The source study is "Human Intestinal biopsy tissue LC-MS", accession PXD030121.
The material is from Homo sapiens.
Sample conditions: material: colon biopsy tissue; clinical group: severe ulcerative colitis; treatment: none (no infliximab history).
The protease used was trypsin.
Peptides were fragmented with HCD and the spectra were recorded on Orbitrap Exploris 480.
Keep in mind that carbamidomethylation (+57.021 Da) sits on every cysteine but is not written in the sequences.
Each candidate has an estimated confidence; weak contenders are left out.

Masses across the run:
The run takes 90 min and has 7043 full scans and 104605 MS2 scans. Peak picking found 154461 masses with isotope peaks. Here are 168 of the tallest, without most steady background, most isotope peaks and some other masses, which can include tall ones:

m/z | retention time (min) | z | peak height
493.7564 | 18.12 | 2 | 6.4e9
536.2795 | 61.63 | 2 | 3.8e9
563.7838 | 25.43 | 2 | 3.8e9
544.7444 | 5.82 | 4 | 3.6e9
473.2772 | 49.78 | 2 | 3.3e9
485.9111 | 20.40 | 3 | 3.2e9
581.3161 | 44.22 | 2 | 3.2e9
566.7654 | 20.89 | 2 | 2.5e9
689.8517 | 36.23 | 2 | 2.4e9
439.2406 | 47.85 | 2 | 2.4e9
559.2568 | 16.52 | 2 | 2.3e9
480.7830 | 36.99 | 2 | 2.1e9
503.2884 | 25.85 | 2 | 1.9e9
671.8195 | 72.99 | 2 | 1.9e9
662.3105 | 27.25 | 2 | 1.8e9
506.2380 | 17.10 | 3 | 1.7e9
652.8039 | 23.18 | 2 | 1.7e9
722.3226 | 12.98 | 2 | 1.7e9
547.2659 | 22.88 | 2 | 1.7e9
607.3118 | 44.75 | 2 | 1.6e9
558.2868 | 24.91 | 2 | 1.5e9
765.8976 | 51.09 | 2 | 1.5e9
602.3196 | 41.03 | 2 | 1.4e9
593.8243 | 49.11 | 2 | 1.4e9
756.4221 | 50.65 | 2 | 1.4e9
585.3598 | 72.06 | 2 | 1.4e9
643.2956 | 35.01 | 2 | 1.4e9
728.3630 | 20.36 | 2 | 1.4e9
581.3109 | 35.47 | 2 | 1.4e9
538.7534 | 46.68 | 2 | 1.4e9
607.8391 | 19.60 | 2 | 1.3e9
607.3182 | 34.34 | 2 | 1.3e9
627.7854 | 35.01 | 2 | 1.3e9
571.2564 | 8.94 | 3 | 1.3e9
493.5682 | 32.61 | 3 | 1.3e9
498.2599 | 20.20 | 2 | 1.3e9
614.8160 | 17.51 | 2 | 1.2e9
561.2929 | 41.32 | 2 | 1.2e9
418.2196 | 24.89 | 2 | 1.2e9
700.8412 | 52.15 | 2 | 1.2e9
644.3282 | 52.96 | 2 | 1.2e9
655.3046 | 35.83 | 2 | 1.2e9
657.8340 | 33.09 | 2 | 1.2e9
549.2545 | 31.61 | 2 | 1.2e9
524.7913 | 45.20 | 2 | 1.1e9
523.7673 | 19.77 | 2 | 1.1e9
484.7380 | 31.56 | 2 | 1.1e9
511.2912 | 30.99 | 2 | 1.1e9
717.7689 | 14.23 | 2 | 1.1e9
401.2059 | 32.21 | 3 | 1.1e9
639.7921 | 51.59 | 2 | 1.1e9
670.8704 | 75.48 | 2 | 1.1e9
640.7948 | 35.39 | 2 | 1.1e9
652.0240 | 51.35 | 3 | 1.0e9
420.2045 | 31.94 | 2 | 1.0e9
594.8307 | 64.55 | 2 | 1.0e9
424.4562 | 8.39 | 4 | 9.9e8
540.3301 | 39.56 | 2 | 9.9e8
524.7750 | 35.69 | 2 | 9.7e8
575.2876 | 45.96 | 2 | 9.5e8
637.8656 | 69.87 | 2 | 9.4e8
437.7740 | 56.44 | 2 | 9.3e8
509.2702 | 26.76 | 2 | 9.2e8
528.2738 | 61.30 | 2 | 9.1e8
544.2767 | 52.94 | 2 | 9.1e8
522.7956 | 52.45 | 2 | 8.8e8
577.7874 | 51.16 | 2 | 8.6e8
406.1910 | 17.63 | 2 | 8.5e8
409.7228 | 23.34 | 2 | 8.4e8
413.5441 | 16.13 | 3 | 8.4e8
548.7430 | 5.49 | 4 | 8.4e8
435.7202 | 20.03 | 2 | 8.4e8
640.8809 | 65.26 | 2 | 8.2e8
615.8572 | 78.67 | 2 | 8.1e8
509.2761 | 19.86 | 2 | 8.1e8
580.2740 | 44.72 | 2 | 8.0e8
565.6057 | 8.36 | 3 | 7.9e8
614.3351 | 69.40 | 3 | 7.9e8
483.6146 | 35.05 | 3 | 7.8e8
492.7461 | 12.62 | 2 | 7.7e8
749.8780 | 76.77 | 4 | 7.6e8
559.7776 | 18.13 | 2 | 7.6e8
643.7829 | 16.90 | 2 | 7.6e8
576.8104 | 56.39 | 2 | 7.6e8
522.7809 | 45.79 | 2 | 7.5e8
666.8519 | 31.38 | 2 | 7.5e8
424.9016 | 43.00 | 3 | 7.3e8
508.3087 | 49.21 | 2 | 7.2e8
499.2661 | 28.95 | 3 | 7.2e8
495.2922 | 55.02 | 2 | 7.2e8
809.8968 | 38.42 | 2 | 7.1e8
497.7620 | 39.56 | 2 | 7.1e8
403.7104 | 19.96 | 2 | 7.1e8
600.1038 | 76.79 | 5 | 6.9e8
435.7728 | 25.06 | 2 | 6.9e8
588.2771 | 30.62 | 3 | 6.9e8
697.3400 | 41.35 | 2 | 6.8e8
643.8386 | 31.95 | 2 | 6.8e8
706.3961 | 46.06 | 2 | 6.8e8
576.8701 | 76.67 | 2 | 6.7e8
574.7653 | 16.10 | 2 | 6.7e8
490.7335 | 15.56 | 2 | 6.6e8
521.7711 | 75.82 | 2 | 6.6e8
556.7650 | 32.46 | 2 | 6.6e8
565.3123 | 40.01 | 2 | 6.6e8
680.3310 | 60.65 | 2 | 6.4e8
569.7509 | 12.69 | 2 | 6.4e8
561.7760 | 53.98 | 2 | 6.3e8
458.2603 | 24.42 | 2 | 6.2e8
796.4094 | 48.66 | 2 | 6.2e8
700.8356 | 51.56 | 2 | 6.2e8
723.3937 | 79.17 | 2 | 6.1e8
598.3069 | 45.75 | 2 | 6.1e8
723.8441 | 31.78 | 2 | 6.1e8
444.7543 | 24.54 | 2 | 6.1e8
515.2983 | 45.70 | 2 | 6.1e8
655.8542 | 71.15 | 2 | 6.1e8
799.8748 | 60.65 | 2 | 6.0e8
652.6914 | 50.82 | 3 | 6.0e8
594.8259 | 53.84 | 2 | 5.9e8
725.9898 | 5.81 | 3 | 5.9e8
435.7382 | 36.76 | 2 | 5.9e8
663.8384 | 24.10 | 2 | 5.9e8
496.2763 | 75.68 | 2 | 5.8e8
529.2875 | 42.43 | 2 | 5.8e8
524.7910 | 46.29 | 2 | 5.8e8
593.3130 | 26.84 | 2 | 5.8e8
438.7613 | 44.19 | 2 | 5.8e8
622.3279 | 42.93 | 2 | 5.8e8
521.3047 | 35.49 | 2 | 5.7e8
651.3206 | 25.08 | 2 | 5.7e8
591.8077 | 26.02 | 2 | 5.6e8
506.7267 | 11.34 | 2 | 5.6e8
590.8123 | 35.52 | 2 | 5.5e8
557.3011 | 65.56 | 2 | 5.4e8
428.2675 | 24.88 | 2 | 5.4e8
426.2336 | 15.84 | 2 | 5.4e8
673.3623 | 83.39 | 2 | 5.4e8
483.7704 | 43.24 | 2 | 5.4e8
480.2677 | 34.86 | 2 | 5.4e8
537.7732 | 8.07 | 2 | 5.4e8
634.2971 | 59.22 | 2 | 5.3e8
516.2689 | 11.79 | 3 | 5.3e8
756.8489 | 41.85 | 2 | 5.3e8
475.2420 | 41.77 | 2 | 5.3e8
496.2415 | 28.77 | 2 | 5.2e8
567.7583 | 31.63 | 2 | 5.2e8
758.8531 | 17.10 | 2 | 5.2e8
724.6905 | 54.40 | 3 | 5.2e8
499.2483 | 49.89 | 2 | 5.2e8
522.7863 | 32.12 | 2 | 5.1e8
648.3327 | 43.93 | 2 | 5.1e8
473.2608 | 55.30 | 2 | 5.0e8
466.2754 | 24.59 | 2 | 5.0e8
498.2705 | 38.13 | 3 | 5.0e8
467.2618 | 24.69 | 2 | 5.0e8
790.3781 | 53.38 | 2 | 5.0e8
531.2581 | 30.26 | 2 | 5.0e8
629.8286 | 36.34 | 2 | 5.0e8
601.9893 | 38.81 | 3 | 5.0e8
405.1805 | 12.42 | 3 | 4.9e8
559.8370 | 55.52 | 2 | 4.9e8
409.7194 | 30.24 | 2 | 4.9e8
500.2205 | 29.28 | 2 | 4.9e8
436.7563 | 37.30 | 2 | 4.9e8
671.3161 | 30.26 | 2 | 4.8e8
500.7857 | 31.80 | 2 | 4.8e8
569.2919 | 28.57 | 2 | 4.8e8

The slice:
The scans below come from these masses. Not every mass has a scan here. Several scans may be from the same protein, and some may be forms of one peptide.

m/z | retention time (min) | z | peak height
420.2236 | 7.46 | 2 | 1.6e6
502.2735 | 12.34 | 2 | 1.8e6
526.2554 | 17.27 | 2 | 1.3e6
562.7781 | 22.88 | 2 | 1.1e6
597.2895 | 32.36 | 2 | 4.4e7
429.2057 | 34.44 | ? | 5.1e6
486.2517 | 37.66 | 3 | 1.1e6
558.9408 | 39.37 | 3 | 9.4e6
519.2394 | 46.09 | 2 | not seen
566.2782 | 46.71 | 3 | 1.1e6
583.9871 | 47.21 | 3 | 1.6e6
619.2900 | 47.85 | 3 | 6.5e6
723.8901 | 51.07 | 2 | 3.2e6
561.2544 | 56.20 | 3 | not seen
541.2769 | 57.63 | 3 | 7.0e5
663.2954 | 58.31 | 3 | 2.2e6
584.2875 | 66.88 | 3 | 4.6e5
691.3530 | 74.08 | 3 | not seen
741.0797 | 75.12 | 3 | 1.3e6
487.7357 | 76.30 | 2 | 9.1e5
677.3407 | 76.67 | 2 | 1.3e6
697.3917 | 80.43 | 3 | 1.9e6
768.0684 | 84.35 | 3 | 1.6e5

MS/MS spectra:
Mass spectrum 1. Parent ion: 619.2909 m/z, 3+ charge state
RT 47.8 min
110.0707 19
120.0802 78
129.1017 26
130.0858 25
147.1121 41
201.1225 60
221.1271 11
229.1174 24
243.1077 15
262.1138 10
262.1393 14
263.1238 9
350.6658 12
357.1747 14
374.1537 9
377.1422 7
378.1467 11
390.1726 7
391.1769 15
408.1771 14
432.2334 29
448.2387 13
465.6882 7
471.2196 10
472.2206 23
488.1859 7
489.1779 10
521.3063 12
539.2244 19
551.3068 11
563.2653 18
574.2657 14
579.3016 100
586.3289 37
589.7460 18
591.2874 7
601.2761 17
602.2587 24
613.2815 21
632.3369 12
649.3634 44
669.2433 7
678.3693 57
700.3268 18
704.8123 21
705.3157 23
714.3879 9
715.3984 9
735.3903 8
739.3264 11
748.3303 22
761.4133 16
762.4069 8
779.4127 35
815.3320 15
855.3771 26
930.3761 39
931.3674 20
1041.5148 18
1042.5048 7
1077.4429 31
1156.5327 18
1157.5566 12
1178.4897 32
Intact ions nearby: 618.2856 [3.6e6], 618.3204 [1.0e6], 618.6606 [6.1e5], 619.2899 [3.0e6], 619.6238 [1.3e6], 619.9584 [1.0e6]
Sequence: RGFAFVTFDDHDSVDK
Assignment confidence: confident
Alternative assignments: none
Protein: Heterogeneous nuclear ribonucleoprotein A1 (HNRNPA1, P09651) (or a close relative)
Peak labels: 110.0707 [H immonium], 120.0802 [F immonium], 129.1017 [y1-H2O], 130.0858 [y1-NH3], 147.1121 [y1], 201.1225 [internal VT], 262.1393 [y2], 350.6658 [y6++], 408.1771 [y7++], 432.2334 [b4], 448.2387 [y4], 465.6882 [y8++], 539.2244 [y9++], 551.3068 [a5], 563.2653 [y5], 579.3016 [b5], 589.7460 [y10++], 613.2815 [p-H2O+++], 678.3693 [b6], 700.3268 [y6], 704.8123 [b12++], 705.3157 [b12++ isotope], 739.3264 [b13-H2O++], 748.3303 [b13++], 761.4133 [b7-H2O], 779.4127 [b7], 855.3771 [b15++], 930.3761 [y8], 1041.5148 [b9], 1077.4429 [y9], 1156.5327 [b10], 1178.4897 [y10]

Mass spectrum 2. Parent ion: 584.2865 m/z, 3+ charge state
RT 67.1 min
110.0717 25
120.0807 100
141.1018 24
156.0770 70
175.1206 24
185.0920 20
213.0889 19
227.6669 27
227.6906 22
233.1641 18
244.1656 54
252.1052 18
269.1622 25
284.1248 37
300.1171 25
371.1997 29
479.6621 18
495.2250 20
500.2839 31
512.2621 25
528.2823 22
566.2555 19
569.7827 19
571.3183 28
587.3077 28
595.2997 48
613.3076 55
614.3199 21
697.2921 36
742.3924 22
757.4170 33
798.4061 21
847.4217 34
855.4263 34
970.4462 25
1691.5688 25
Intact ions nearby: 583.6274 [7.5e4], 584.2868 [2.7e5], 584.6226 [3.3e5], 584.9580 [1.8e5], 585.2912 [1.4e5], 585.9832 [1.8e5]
Sequence: GHGFITPADGGPDIFLH
Assignment confidence: confident
Alternative assignments: none
Protein: Calcium-regulated heat-stable protein 1 (CARHSP1, Q9Y2V2)
Peak labels: 110.0717 [H immonium], 120.0807 [F immonium], 156.0770 [y1], 185.0920 [internal PD-CO], 213.0889 [internal PD], 252.1052 [b3], 269.1622 [y2], 284.1248 [internal PAD], 371.1997 [y6++], 512.2621 [b5], 569.7827 [y11++], 595.2997 [b6-H2O], 613.3076 [b6], 798.4061 [y7], 847.4217 [y16++], 855.4263 [y8], 970.4462 [y9]

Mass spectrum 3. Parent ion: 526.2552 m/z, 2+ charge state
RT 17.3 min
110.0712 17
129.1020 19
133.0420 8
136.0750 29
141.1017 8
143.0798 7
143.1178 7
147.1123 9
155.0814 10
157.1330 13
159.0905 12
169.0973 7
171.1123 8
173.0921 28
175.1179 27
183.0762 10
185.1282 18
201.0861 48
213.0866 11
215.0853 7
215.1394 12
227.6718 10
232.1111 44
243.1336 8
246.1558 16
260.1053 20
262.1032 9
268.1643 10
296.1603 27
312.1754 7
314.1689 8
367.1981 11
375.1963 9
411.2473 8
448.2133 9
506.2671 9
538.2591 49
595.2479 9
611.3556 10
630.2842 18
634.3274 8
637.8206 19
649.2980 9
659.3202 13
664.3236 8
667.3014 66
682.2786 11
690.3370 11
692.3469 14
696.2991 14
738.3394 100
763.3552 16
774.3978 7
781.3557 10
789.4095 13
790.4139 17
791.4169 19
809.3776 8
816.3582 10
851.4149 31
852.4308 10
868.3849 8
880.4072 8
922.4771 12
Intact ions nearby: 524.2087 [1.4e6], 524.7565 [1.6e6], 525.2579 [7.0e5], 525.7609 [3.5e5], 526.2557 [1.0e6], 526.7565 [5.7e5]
Sequence: EALAEYEAR
Assignment confidence: confident
Alternative assignments: none
Protein: 1-phosphatidylinositol 4,5-bisphosphate phosphodiesterase beta-2 (PLCB2, Q00722)
Peak labels: 136.0750 [Y immonium], 157.1330 [internal AL-CO], 173.0921 [a2], 175.1179 [y1], 183.0762 [b2-H2O], 185.1282 [internal AL], 201.0861 [b2], 246.1558 [y2], 296.1603 [b3-H2O], 314.1689 [b3], 367.1981 [b4-H2O], 375.1963 [y3], 538.2591 [y4], 649.2980 [y5-H2O], 667.3014 [y5], 738.3394 [y6], 851.4149 [y7]

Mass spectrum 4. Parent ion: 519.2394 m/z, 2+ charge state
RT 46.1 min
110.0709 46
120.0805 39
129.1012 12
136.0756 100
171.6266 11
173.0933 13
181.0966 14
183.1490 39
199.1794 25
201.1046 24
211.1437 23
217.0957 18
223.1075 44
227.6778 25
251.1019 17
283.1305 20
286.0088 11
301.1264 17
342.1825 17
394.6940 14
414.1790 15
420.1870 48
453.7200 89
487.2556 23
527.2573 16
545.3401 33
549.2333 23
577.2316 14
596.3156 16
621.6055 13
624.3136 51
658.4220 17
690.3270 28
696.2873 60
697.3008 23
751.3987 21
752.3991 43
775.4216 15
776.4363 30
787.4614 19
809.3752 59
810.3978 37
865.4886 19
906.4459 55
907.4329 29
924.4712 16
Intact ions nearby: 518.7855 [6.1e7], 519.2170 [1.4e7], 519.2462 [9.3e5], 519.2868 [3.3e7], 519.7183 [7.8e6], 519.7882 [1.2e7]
Sequence: MPLFEHYT
Assignment confidence: confident
Alternative assignments: none
Protein: Cytosol aminopeptidase (LAP3, P28838)
Peak labels: 110.0709 [H immonium], 120.0805 [F immonium], 136.0756 [Y immonium], 183.1490 [internal PL-CO], 201.1046 [a2], 211.1437 [internal PL], 283.1305 [y2], 301.1264 [internal HY], 342.1825 [b3], 414.1790 [internal FEH], 420.1870 [y3], 453.7200 [y7++], 487.2556 [internal PLFE], 527.2573 [internal LFEH], 549.2333 [y4], 624.3136 [internal PLFEH], 696.2873 [y5], 809.3752 [y6], 906.4459 [y7]

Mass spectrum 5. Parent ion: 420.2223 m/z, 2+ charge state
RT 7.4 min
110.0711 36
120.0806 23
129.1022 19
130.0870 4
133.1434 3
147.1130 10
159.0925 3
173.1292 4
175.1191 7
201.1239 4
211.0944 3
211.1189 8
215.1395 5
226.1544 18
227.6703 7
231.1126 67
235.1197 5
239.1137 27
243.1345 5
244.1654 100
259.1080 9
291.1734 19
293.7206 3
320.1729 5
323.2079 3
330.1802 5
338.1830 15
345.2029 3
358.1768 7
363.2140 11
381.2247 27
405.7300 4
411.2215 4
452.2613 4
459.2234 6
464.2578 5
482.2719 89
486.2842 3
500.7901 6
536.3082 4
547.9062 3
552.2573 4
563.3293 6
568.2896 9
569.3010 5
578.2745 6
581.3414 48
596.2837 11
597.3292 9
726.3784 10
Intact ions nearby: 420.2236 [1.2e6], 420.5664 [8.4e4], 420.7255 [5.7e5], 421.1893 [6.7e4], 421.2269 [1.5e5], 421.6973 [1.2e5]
Sequence: [Glu->pyro-Glu]-EFVTHPK
Assignment confidence: leaning
Alternative assignments: none
Protein: Cytosol aminopeptidase (LAP3, P28838), if the peptide is right
Peak labels: 110.0711 [H immonium], 120.0806 [F immonium], 129.1022 [y1-H2O], 130.0870 [y1-NH3], 147.1130 [y1], 173.1292 [internal VT-CO], 201.1239 [internal VT], 211.1189 [internal TH-CO], 226.1544 [y2-H2O], 231.1126 [a2], 235.1197 [internal HP], 239.1137 [internal TH], 244.1654 [y2], 259.1080 [b2], 291.1734 [y5++], 320.1729 [internal VTH-H2O], 330.1802 [a3], 338.1830 [internal VTH], 358.1768 [b3], 363.2140 [y3-H2O], 381.2247 [y3], 411.2215 [p-H2O++], 459.2234 [b4], 464.2578 [y4-H2O], 482.2719 [y4], 563.3293 [y5-H2O], 568.2896 [a5], 578.2745 [b5-H2O], 581.3414 [y5], 596.2837 [b5]

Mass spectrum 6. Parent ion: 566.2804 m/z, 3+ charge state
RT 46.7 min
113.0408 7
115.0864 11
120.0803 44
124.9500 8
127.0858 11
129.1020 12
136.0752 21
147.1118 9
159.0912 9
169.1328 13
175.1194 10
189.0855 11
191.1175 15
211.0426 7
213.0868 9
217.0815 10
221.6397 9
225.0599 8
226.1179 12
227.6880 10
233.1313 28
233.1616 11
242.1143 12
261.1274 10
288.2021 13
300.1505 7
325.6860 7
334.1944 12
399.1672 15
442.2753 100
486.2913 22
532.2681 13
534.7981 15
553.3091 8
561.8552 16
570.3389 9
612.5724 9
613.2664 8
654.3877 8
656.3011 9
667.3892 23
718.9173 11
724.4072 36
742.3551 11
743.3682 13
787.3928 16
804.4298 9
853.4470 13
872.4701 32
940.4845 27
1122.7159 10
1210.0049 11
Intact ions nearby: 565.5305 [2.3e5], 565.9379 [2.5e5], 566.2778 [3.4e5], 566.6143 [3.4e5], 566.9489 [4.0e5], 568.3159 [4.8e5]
Sequence: ASTPDWVSEGPQPGLR
Assignment confidence: confident
Alternative assignments: none
Protein: Mitotic interactor and substrate of PLK1 (MISP, Q8IVT2)
Peak labels: 159.0912 [W immonium], 175.1194 [y1], 221.6397 [y4++], 242.1143 [b3-H2O], 288.2021 [y2], 325.6860 [y6-NH3++], 334.1944 [y6++], 399.1672 [internal PDW], 442.2753 [y4], 553.3091 [y5-NH3], 570.3389 [y5], 667.3892 [y6], 724.4072 [y7], 853.4470 [y8], 940.4845 [y9]

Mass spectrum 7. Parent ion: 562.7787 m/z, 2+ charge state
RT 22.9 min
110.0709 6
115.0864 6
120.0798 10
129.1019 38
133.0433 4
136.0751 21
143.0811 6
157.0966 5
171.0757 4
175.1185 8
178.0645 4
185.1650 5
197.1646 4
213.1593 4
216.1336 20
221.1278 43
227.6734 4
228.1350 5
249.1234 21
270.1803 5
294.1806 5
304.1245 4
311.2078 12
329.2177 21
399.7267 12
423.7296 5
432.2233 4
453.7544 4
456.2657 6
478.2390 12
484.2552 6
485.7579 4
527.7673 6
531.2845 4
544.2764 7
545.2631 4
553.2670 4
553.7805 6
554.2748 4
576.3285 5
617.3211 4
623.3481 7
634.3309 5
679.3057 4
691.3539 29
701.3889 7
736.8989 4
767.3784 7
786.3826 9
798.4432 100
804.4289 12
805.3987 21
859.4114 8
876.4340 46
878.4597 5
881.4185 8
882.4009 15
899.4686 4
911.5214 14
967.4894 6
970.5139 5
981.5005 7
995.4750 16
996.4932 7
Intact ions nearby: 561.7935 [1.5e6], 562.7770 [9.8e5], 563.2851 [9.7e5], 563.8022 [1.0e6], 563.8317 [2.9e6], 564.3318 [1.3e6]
Sequence: TFANGGVATMR
Assignment confidence: confident
Alternative assignments: none
Protein: Phosphopentomutase (PGM2, Q96G03)
Peak labels: 120.0798 [F immonium], 175.1185 [y1], 221.1278 [a2], 228.1350 [internal GVA], 249.1234 [b2], 478.2390 [y4], 553.7805 [p-H2O++], 554.2748 [p-NH3++], 634.3309 [y6], 691.3539 [y7], 805.3987 [y8], 859.4114 [y9-NH3], 876.4340 [y9]

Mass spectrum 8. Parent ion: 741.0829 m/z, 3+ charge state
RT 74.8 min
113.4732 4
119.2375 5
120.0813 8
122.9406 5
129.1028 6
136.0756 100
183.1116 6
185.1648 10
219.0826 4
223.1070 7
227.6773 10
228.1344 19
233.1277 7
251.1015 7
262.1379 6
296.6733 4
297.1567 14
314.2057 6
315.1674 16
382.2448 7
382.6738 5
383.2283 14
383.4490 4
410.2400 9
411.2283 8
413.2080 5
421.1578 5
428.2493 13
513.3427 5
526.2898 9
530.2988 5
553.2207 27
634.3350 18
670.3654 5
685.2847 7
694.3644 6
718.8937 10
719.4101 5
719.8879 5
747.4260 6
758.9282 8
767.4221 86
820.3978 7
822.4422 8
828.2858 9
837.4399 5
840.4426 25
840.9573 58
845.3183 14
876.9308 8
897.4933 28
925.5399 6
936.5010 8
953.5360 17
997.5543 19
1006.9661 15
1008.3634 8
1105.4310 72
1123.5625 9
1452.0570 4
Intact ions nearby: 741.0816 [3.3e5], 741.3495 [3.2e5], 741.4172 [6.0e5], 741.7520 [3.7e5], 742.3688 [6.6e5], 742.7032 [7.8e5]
Sequence: LNSLLFPPARPDQVQGLIDK
Assignment confidence: fairly confident
Alternative assignments: none
Protein: 1-phosphatidylinositol 4,5-bisphosphate phosphodiesterase beta-2 (PLCB2, Q00722)
Peak labels: 120.0813 [F immonium], 129.1028 [y1-H2O], 228.1344 [b2], 262.1379 [y2], 297.1567 [b3-H2O], 314.2057 [internal SLL], 315.1674 [b3], 410.2400 [b4-H2O], 411.2283 [b4-NH3], 428.2493 [b4], 670.3654 [y12++], 718.8937 [y13++], 767.4221 [y14++], 840.9573 [y15++], 897.4933 [y16++], 936.5010 [b9-NH3], 953.5360 [b9], 997.5543 [y18++]

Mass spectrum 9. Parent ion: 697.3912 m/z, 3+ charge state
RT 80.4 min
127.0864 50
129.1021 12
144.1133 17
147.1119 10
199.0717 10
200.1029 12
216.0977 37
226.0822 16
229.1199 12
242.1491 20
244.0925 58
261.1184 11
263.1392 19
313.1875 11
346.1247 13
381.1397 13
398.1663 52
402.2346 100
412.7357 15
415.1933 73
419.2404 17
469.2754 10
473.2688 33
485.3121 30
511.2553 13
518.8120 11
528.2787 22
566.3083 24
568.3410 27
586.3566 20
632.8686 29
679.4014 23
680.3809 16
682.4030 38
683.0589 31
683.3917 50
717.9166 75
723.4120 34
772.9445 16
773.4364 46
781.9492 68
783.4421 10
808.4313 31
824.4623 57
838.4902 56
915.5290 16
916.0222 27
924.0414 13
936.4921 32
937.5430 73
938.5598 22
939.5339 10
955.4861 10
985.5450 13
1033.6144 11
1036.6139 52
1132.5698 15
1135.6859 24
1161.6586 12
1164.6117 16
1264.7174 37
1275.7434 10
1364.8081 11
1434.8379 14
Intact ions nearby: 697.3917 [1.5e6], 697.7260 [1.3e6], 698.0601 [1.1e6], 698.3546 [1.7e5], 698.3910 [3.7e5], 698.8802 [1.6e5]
Sequence: NEK[Carbamyl]LQAVEVVITHLAPGTK
Assignment confidence: fairly confident
Alternative assignments: none
Protein: Calcium-regulated heat-stable protein 1 (CARHSP1, Q9Y2V2)
Peak labels: 129.1021 [y1-H2O], 147.1119 [y1], 200.1029 [internal QA], 216.0977 [a2], 226.0822 [b2-H2O], 229.1199 [internal VE], 242.1491 [internal LQ], 244.0925 [b2], 313.1875 [internal LQA], 398.1663 [b3-NH3], 402.2346 [y4], 412.7357 [y8++], 415.1933 [b3], 419.2404 [internal HLAP], 469.2754 [y9++], 473.2688 [y5], 511.2553 [b4-NH3], 518.8120 [y10++], 528.2787 [b4], 568.3410 [y11++], 586.3566 [y6], 632.8686 [y12++], 682.4030 [y13++], 717.9166 [y14++], 723.4120 [y7], 772.9445 [y15-H2O++], 773.4364 [y15-NH3++], 781.9492 [y15++], 808.4313 [b7-H2O], 824.4623 [y8], 838.4902 [y16++], 915.5290 [y17-NH3++], 924.0414 [y17++], 937.5430 [y9], 955.4861 [b8], 1036.6139 [y10], 1135.6859 [y11], 1264.7174 [y12], 1434.8379 [y14]

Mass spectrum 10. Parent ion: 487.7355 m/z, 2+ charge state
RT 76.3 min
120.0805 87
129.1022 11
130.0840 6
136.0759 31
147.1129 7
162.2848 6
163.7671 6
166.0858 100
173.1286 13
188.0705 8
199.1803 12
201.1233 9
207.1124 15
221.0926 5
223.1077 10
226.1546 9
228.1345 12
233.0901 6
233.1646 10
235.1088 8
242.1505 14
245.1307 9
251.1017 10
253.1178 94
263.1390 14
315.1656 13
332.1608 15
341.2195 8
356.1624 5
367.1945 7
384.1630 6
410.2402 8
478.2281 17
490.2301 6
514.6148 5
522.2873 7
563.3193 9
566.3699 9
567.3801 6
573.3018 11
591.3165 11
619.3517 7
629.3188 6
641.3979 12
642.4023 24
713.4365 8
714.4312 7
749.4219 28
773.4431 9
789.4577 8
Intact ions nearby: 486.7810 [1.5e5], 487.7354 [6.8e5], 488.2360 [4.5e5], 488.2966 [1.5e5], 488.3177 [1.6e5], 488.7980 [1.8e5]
Sequence: YSVQLMSF
Assignment confidence: confident
Alternative assignments: none
Protein: Lysosome-associated membrane glycoprotein 1 (LAMP1, P11279)
Peak labels: 120.0805 [F immonium], 136.0759 [Y immonium], 166.0858 [y1], 223.1077 [a2], 228.1345 [internal VQ], 233.0901 [b2-H2O], 235.1088 [y2-H2O], 242.1505 [internal QL], 245.1307 [internal LM], 251.1017 [b2], 253.1178 [y2], 315.1656 [internal SVQ], 332.1608 [b3-H2O], 341.2195 [internal VQL], 478.2281 [b4], 563.3193 [a5], 573.3018 [b5-H2O], 591.3165 [b5]

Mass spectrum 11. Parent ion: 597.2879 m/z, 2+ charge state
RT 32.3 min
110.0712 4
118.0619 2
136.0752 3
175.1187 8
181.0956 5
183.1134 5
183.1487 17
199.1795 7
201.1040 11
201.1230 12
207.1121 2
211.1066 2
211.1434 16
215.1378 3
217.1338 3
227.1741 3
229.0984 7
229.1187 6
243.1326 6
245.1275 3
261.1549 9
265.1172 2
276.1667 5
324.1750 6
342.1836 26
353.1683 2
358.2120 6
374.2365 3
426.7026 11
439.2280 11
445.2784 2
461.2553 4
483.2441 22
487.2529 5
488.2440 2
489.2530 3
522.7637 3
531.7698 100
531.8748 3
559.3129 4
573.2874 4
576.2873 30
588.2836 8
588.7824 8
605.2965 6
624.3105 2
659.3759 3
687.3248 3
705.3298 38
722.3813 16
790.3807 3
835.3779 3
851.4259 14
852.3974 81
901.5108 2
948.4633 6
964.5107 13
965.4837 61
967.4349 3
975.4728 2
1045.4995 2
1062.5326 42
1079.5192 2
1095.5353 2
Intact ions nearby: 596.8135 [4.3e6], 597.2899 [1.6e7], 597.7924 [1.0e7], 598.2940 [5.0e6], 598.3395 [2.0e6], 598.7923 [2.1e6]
Compared with scan 4, the neutral mass is about 156.10 Da heavier. Recurring here: scan 4's b3. Shifted by that mass: scan 4's y2 to 439.2280 (y3 here), y3 to 576.2873 (y4 here), y4 to 705.3298 (y5 here), y5 to 852.3974 (y6 here), y6 to 965.4837 (y7 here).
Sequence: MPLFEHYTR
Assignment confidence: confident
Alternative assignments: none
Protein: Cytosol aminopeptidase (LAP3, P28838)
Peak labels: 110.0712 [H immonium], 136.0752 [Y immonium], 175.1187 [y1], 183.1487 [internal PL-CO], 201.1040 [a2], 211.1434 [internal PL], 229.0984 [b2], 265.1172 [internal YT], 276.1667 [y2], 324.1750 [b3-H2O], 342.1836 [b3], 353.1683 [y5++], 358.2120 [internal PLF], 426.7026 [y6++], 439.2280 [y3], 461.2553 [a4], 483.2441 [y7++], 487.2529 [internal PLFE], 489.2530 [b4], 522.7637 [y8-H2O++], 531.7698 [y8++], 576.2873 [y4], 588.2836 [p-H2O++], 588.7824 [p-NH3++], 624.3105 [internal PLFEH], 687.3248 [y5-H2O], 705.3298 [y5], 835.3779 [y6-NH3], 852.3974 [y6], 948.4633 [y7-NH3], 965.4837 [y7], 1045.4995 [y8-NH3], 1062.5326 [y8]
Likely interfering peptide: EVLEYNAIGGK [z=2] - 229.1187 [b2], 261.1549 [y3], 374.2365 [y4], 445.2784 [y5], 722.3813 [y7], 851.4259 [y8], 964.5107 [y9]

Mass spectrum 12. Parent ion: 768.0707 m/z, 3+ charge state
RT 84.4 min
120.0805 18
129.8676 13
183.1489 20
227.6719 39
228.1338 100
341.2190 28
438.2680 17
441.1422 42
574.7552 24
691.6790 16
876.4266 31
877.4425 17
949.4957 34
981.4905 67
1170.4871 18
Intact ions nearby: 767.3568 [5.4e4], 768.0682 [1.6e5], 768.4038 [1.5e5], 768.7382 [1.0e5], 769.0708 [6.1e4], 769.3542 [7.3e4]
Sequence: LNLPINIIGLAPLCENM[Oxidation]PSGK, carrying a sodium ion in place of a proton (+21.982 Da) at an undetermined site
Assignment confidence: doubtful
Alternative assignments: LNLPINIIGLAPLCENMP[Oxidation]SGK with a sodium ion in place of a proton (+21.982 Da) (unlocalised), doubtful; LNLPINIIGLAP[Oxidation]LCENMPSGK with a sodium ion in place of a proton (+21.982 Da) (unlocalised), doubtful
Too few site-determining ions to place the modification firmly.
Protein: Cytosol aminopeptidase (LAP3, P28838), if the peptide is right
Peak labels (first sequence): 228.1338 [b2], 341.2190 [b3], 438.2680 [b4], 876.4266 [y16++], 949.4957 [y18-CH4SO++], 981.4905 [y18++], 1170.4871 [y10]

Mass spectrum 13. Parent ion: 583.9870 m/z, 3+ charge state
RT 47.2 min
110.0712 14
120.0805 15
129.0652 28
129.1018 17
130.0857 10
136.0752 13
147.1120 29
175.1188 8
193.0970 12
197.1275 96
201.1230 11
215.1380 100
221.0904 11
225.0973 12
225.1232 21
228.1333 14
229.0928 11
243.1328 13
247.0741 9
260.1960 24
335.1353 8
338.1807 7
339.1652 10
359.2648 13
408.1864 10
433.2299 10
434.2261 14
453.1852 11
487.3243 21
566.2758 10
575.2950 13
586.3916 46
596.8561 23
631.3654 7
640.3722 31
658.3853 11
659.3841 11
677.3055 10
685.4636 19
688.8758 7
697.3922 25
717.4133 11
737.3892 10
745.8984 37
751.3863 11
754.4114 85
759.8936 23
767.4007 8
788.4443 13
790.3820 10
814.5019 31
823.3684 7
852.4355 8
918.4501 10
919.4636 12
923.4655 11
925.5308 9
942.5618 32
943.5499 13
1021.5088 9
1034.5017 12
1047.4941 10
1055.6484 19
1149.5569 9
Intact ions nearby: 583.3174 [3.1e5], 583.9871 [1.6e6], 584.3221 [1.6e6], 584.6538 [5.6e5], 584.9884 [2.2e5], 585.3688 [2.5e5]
Sequence: EINNSHIQEVVQVIK
Assignment confidence: confident
Alternative assignments: none
Protein: 1-phosphatidylinositol 4,5-bisphosphate phosphodiesterase beta-2 (PLCB2, Q00722)
Peak labels: 110.0712 [H immonium], 129.1018 [y1-H2O], 130.0857 [y1-NH3], 147.1120 [y1], 215.1380 [a2], 225.0973 [internal SH], 225.1232 [b2-H2O], 228.1333 [internal IN], 229.0928 [internal NN], 243.1328 [b2], 260.1960 [y2], 338.1807 [internal SHI], 339.1652 [b3-H2O], 359.2648 [y3], 453.1852 [internal NNSH], 487.3243 [y4], 586.3916 [y5], 596.8561 [y10++], 631.3654 [y11-H2O++], 640.3722 [y11++], 677.3055 [b6-H2O], 685.4636 [y6], 688.8758 [y12-NH3++], 697.3922 [y12++], 754.4114 [y13++], 790.3820 [b7-H2O], 814.5019 [y7], 918.4501 [b8-H2O], 925.5308 [y8-NH3], 942.5618 [y8], 1047.4941 [b9-H2O], 1055.6484 [y9]

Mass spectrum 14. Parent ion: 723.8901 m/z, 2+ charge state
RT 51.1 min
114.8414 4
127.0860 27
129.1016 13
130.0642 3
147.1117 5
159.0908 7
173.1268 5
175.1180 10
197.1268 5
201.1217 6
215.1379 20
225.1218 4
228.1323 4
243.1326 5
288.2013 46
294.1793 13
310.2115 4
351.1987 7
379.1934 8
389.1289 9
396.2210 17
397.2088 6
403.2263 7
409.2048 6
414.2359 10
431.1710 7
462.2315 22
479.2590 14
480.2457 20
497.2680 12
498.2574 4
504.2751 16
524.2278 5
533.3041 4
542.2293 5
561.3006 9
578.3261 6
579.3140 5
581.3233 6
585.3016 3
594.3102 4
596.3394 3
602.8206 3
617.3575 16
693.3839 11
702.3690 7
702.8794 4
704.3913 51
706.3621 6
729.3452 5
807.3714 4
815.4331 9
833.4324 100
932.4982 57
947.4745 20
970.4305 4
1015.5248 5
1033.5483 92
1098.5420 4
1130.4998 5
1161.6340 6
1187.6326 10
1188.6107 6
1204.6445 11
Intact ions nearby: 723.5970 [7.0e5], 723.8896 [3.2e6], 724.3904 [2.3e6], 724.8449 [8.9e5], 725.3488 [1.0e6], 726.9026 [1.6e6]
Sequence: EIK[Carbamyl]TVESITDIR
Assignment confidence: fairly confident
Alternative assignments: none
Protein: Lysosome-associated membrane glycoprotein 1 (LAMP1, P11279)
Peak labels: 173.1268 [internal TV-CO], 175.1180 [y1], 201.1217 [internal TV], 215.1379 [a2], 225.1218 [b2-H2O], 243.1326 [b2], 288.2013 [y2], 396.2210 [b3-H2O], 397.2088 [b3-NH3], 403.2263 [y3], 414.2359 [b3], 497.2680 [b4-H2O], 498.2574 [b4-NH3], 504.2751 [y4], 594.3102 [y10-NH3++], 596.3394 [b5-H2O], 602.8206 [y10++], 617.3575 [y5], 704.3913 [y6], 833.4324 [y7], 932.4982 [y8], 1033.5483 [y9], 1204.6445 [y10]

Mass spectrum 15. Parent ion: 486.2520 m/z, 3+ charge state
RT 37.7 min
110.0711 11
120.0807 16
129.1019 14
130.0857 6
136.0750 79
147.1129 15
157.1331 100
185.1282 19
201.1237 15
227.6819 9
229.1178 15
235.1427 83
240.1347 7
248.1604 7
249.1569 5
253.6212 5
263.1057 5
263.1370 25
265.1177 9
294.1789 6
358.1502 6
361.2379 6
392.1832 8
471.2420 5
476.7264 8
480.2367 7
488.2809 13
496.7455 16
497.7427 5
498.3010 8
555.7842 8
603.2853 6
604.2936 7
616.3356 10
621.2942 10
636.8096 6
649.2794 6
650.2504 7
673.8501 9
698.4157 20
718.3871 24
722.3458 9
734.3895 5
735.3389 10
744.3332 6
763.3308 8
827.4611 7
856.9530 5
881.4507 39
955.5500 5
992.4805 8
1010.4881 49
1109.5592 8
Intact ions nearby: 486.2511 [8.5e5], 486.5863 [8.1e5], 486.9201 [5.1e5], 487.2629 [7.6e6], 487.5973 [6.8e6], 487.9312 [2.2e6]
Sequence: AIYVEYGYHITK
Assignment confidence: confident
Alternative assignments: none
Protein: Phosphopentomutase (PGM2, Q96G03)
Peak labels: 110.0711 [H immonium], 129.1019 [y1-H2O], 130.0857 [y1-NH3], 136.0750 [Y immonium], 147.1129 [y1], 157.1331 [a2], 185.1282 [b2], 201.1237 [internal VE-CO], 229.1178 [internal VE], 235.1427 [internal YV-CO], 248.1604 [y2], 263.1370 [internal YV], 358.1502 [internal GYH], 361.2379 [y3], 392.1832 [internal YVE], 496.7455 [y8-H2O++], 498.3010 [y4], 636.8096 [y10++], 718.3871 [y6], 881.4507 [y7], 992.4805 [y8-H2O], 1010.4881 [y8], 1109.5592 [y9]

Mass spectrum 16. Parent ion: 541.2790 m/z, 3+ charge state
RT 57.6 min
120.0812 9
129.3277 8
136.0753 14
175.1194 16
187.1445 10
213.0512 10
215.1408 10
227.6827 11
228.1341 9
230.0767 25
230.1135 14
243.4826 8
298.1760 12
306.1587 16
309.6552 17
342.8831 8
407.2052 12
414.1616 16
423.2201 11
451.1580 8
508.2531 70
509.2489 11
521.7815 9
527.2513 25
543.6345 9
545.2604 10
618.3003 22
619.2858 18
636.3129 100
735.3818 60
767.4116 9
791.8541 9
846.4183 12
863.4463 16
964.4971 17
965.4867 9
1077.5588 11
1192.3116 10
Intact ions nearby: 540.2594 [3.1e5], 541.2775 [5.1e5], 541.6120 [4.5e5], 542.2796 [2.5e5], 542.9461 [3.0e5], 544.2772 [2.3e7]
Sequence: DNTTLLTQVQTTMR
Assignment confidence: confident
Alternative assignments: none
Protein: Dynactin subunit 2 (DCTN2, Q13561)
Peak labels: 175.1194 [y1], 187.1445 [internal TL-CO], 213.0512 [b2-NH3], 215.1408 [internal TL], 228.1341 [internal QV], 230.0767 [b2], 230.1135 [internal TQ], 306.1587 [y2], 309.6552 [y5-H2O++], 407.2052 [y3], 414.1616 [b4-H2O], 423.2201 [y7-H2O++], 508.2531 [y4], 527.2513 [b5-H2O], 545.2604 [b5], 618.3003 [y5-H2O], 619.2858 [y5-NH3], 636.3129 [y5], 735.3818 [y6], 846.4183 [y7-NH3], 863.4463 [y7], 964.4971 [y8], 1077.5588 [y9]

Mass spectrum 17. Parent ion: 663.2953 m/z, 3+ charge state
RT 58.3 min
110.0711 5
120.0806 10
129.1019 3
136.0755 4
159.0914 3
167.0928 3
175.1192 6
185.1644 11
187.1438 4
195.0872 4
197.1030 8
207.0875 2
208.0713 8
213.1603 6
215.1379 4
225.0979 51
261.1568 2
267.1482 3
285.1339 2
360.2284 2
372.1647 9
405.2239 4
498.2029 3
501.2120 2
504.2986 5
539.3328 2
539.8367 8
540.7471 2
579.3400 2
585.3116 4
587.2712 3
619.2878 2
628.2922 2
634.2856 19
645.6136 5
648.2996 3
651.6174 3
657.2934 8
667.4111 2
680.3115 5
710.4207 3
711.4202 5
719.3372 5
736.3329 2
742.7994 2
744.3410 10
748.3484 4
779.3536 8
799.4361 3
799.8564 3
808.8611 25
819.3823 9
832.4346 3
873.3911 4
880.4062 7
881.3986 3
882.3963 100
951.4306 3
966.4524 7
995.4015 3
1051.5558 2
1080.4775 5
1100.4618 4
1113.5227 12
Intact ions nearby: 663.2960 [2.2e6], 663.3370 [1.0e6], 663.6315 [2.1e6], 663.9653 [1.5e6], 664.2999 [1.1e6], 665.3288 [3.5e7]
Sequence: unidentified

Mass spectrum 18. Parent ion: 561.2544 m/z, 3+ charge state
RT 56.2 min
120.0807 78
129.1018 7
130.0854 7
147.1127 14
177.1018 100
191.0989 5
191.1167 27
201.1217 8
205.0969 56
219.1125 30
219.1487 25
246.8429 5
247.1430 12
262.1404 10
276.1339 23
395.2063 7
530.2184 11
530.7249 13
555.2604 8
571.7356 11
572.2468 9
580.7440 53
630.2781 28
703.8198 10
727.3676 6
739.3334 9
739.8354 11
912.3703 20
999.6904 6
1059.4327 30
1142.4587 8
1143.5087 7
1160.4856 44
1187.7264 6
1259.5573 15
Sequence: GFAFVTFD[Dehydrated]DHDSVDK
Assignment confidence: doubtful
Alternative assignments: GFAFVTFDD[Dehydrated]HDSVDK, doubtful; GFAFVTFDDHD[Dehydrated]SVDK, doubtful; GFAFVTFDDHDS[Dehydrated]VDK, doubtful
Too few site-determining ions to place the modification firmly.
Protein: Heterogeneous nuclear ribonucleoprotein A1 (HNRNPA1, P09651) (or a close relative)
Peak labels (first sequence): 120.0807 [F immonium], 129.1018 [y1-H2O], 130.0854 [y1-NH3], 147.1127 [y1], 177.1018 [a2], 191.1167 [internal FA-CO], 201.1217 [internal VT], 205.0969 [b2], 219.1125 [internal FA], 219.1487 [internal FV-CO], 247.1430 [internal FV], 262.1404 [y2], 276.1339 [b3], 530.2184 [y9++], 530.7249 [y9++ isotope], 555.2604 [p-H2O+++], 571.7356 [y10-H2O++], 580.7440 [y10++], 630.2781 [y11++], 703.8198 [y12++], 739.3334 [y13++], 739.8354 [y13++ isotope], 912.3703 [y8], 1059.4327 [y9], 1142.4587 [y10-H2O], 1160.4856 [y10], 1259.5573 [y11]

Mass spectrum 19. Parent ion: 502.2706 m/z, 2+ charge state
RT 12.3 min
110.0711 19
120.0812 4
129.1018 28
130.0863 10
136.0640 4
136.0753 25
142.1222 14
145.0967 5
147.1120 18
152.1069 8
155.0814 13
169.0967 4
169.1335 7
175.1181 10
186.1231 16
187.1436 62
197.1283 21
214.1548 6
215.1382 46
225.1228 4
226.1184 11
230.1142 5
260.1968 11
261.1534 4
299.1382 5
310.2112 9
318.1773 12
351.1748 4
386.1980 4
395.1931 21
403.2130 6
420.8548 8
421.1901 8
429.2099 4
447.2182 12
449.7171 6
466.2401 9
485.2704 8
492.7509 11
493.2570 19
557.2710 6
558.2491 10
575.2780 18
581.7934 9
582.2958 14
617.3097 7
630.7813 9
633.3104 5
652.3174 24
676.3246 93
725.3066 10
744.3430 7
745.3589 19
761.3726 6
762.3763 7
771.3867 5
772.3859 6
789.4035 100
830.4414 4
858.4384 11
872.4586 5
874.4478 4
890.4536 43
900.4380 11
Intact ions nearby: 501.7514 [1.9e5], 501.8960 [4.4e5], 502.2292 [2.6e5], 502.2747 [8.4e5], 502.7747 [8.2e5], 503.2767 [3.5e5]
Sequence: LTITQEGNK
Assignment confidence: confident
Alternative assignments: none
Protein: Fatty acid-binding protein, intestinal (FABP2, P12104)
Peak labels: 129.1018 [y1-H2O], 130.0863 [y1-NH3], 147.1120 [y1], 187.1436 [a2], 197.1283 [b2-H2O], 215.1382 [b2], 230.1142 [internal TQ], 261.1534 [y2], 310.2112 [b3-H2O], 318.1773 [y3], 386.1980 [y7-H2O++], 429.2099 [y4-H2O], 447.2182 [y4], 557.2710 [y5-H2O], 558.2491 [y5-NH3], 575.2780 [y5], 676.3246 [y6], 772.3859 [y7-NH3], 789.4035 [y7], 890.4536 [y8]

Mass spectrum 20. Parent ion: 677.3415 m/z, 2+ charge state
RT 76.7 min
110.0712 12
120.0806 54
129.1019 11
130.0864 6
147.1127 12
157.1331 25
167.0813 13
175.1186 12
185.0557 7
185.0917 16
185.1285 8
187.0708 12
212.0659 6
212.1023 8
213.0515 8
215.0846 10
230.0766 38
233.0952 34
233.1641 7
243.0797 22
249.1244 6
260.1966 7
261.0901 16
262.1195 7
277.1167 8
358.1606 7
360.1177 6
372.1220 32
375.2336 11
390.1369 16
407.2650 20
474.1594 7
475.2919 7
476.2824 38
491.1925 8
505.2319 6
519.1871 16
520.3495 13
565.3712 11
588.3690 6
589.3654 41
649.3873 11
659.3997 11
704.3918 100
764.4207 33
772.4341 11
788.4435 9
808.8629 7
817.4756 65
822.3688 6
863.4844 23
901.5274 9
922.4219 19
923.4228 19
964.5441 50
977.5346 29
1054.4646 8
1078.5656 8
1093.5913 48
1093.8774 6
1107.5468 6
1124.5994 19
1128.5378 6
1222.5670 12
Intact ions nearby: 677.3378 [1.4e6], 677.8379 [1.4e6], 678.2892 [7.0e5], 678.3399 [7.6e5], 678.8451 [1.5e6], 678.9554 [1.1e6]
Sequence: EMEFLDITSIR
Assignment confidence: confident
Alternative assignments: none
Protein: 1-phosphatidylinositol 4,5-bisphosphate phosphodiesterase beta-2 (PLCB2, Q00722)
Peak labels: 120.0806 [F immonium], 175.1186 [y1], 233.0952 [a2], 243.0797 [b2-H2O], 249.1244 [internal EF-CO], 261.0901 [b2], 277.1167 [internal EF], 372.1220 [b3-H2O], 375.2336 [y3], 476.2824 [y4], 505.2319 [internal EFLD], 519.1871 [b4-H2O], 589.3654 [y5], 704.3918 [y6], 817.4756 [y7], 964.5441 [y8], 1093.5913 [y9]

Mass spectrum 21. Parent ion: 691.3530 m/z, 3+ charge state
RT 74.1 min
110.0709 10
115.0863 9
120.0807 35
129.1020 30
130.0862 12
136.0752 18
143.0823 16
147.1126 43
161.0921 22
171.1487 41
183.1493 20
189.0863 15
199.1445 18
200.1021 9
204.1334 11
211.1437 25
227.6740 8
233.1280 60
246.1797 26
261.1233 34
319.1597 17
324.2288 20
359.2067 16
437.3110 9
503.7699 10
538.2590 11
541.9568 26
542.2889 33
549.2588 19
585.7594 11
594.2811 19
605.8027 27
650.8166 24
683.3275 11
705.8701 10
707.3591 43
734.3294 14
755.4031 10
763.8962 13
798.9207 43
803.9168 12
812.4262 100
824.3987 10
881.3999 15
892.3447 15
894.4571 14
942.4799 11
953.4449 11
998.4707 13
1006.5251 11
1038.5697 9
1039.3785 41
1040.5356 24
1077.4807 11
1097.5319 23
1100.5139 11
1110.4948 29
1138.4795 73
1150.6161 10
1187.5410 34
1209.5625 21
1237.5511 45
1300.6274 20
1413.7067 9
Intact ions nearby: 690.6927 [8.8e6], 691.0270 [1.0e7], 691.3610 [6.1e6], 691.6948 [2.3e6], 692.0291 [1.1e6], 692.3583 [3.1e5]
Sequence: TSPYPIILSFENHVDSPR
Assignment confidence: confident
Alternative assignments: none
Protein: 1-phosphatidylinositol 4,5-bisphosphate phosphodiesterase beta-2 (PLCB2, Q00722)
Peak labels: 110.0709 [H immonium], 120.0807 [F immonium], 136.0752 [Y immonium], 161.0921 [a2], 189.0863 [b2], 324.2288 [internal PII], 359.2067 [y3], 437.3110 [internal PIIL], 585.7594 [y10-NH3++], 594.2811 [y10++], 650.8166 [y11++], 707.3591 [y12++], 763.8962 [y13++], 803.9168 [y14-NH3++], 812.4262 [y14++], 824.3987 [y7], 942.4799 [y16++], 953.4449 [y8], 1100.5139 [y9], 1187.5410 [y10], 1300.6274 [y11], 1413.7067 [y12]

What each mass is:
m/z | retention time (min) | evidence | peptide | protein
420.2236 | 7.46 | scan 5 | [Glu->pyro-Glu]-EFVTHPK (uncertain) | LAP3, if the peptide is right
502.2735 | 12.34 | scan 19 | LTITQEGNK | FABP2
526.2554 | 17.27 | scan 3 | EALAEYEAR | PLCB2
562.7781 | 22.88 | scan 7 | TFANGGVATMR | PGM2
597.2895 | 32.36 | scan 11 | MPLFEHYTR | LAP3
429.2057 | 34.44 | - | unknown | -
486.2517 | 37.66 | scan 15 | AIYVEYGYHITK | PGM2
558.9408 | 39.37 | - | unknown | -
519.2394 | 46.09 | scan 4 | MPLFEHYT | LAP3
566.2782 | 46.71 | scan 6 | ASTPDWVSEGPQPGLR | MISP
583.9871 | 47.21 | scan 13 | EINNSHIQEVVQVIK | PLCB2
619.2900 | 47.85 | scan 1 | RGFAFVTFDDHDSVDK | HNRNPA1 (or a close relative)
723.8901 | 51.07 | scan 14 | EIK[Carbamyl]TVESITDIR | LAMP1
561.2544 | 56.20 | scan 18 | GFAFVTFD[Dehydrated]DHDSVDK (site uncertain) | HNRNPA1 (or a close relative)
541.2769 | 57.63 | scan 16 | DNTTLLTQVQTTMR | DCTN2
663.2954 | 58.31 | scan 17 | unknown | -
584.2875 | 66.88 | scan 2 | GHGFITPADGGPDIFLH | CARHSP1
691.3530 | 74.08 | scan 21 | TSPYPIILSFENHVDSPR | PLCB2
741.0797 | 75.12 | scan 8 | LNSLLFPPARPDQVQGLIDK | PLCB2
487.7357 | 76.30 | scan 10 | YSVQLMSF | LAMP1
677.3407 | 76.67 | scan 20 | EMEFLDITSIR | PLCB2
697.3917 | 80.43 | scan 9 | NEK[Carbamyl]LQAVEVVITHLAPGTK | CARHSP1
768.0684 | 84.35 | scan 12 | LNLPINIIGLAPLCENM[Oxidation]PSGK with a sodium ion in place of a proton (+21.982 Da) (unlocalised) (only a guess) | LAP3, if the peptide is right

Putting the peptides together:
- Scans 1 and 18: 2 peptides of Heterogeneous nuclear ribonucleoprotein A1 (HNRNPA1, P09651). These scans cover residues 146-161 of its 372 residues. Each could also come from a close relative.
- Scans 2 and 9: 2 peptides of Calcium-regulated heat-stable protein 1 (CARHSP1, Q9Y2V2). These scans cover residues 75-91 and 118-136 of its 147 residues.
- Scans 3, 8, 13, 20 and 21: 5 peptides of 1-phosphatidylinositol 4,5-bisphosphate phosphodiesterase beta-2 (PLCB2, Q00722). These scans cover residues 55-65, 254-273, 398-415, 1074-1088 and 1122-1130 of its 1185 residues.
- Scans 4 and 11: 2 peptides of Cytosol aminopeptidase (LAP3, P28838). These scans cover residues 432-440 of its 519 residues. Scans 5 and 12 may belong here too.
- Scans 7 and 15: 2 peptides of Phosphopentomutase (PGM2, Q96G03). These scans cover residues 467-478 and 548-558 of its 612 residues.
- Scans 10 and 14: 2 peptides of Lysosome-associated membrane glycoprotein 1 (LAMP1, P11279). These scans cover residues 111-118 and 135-146 of its 417 residues.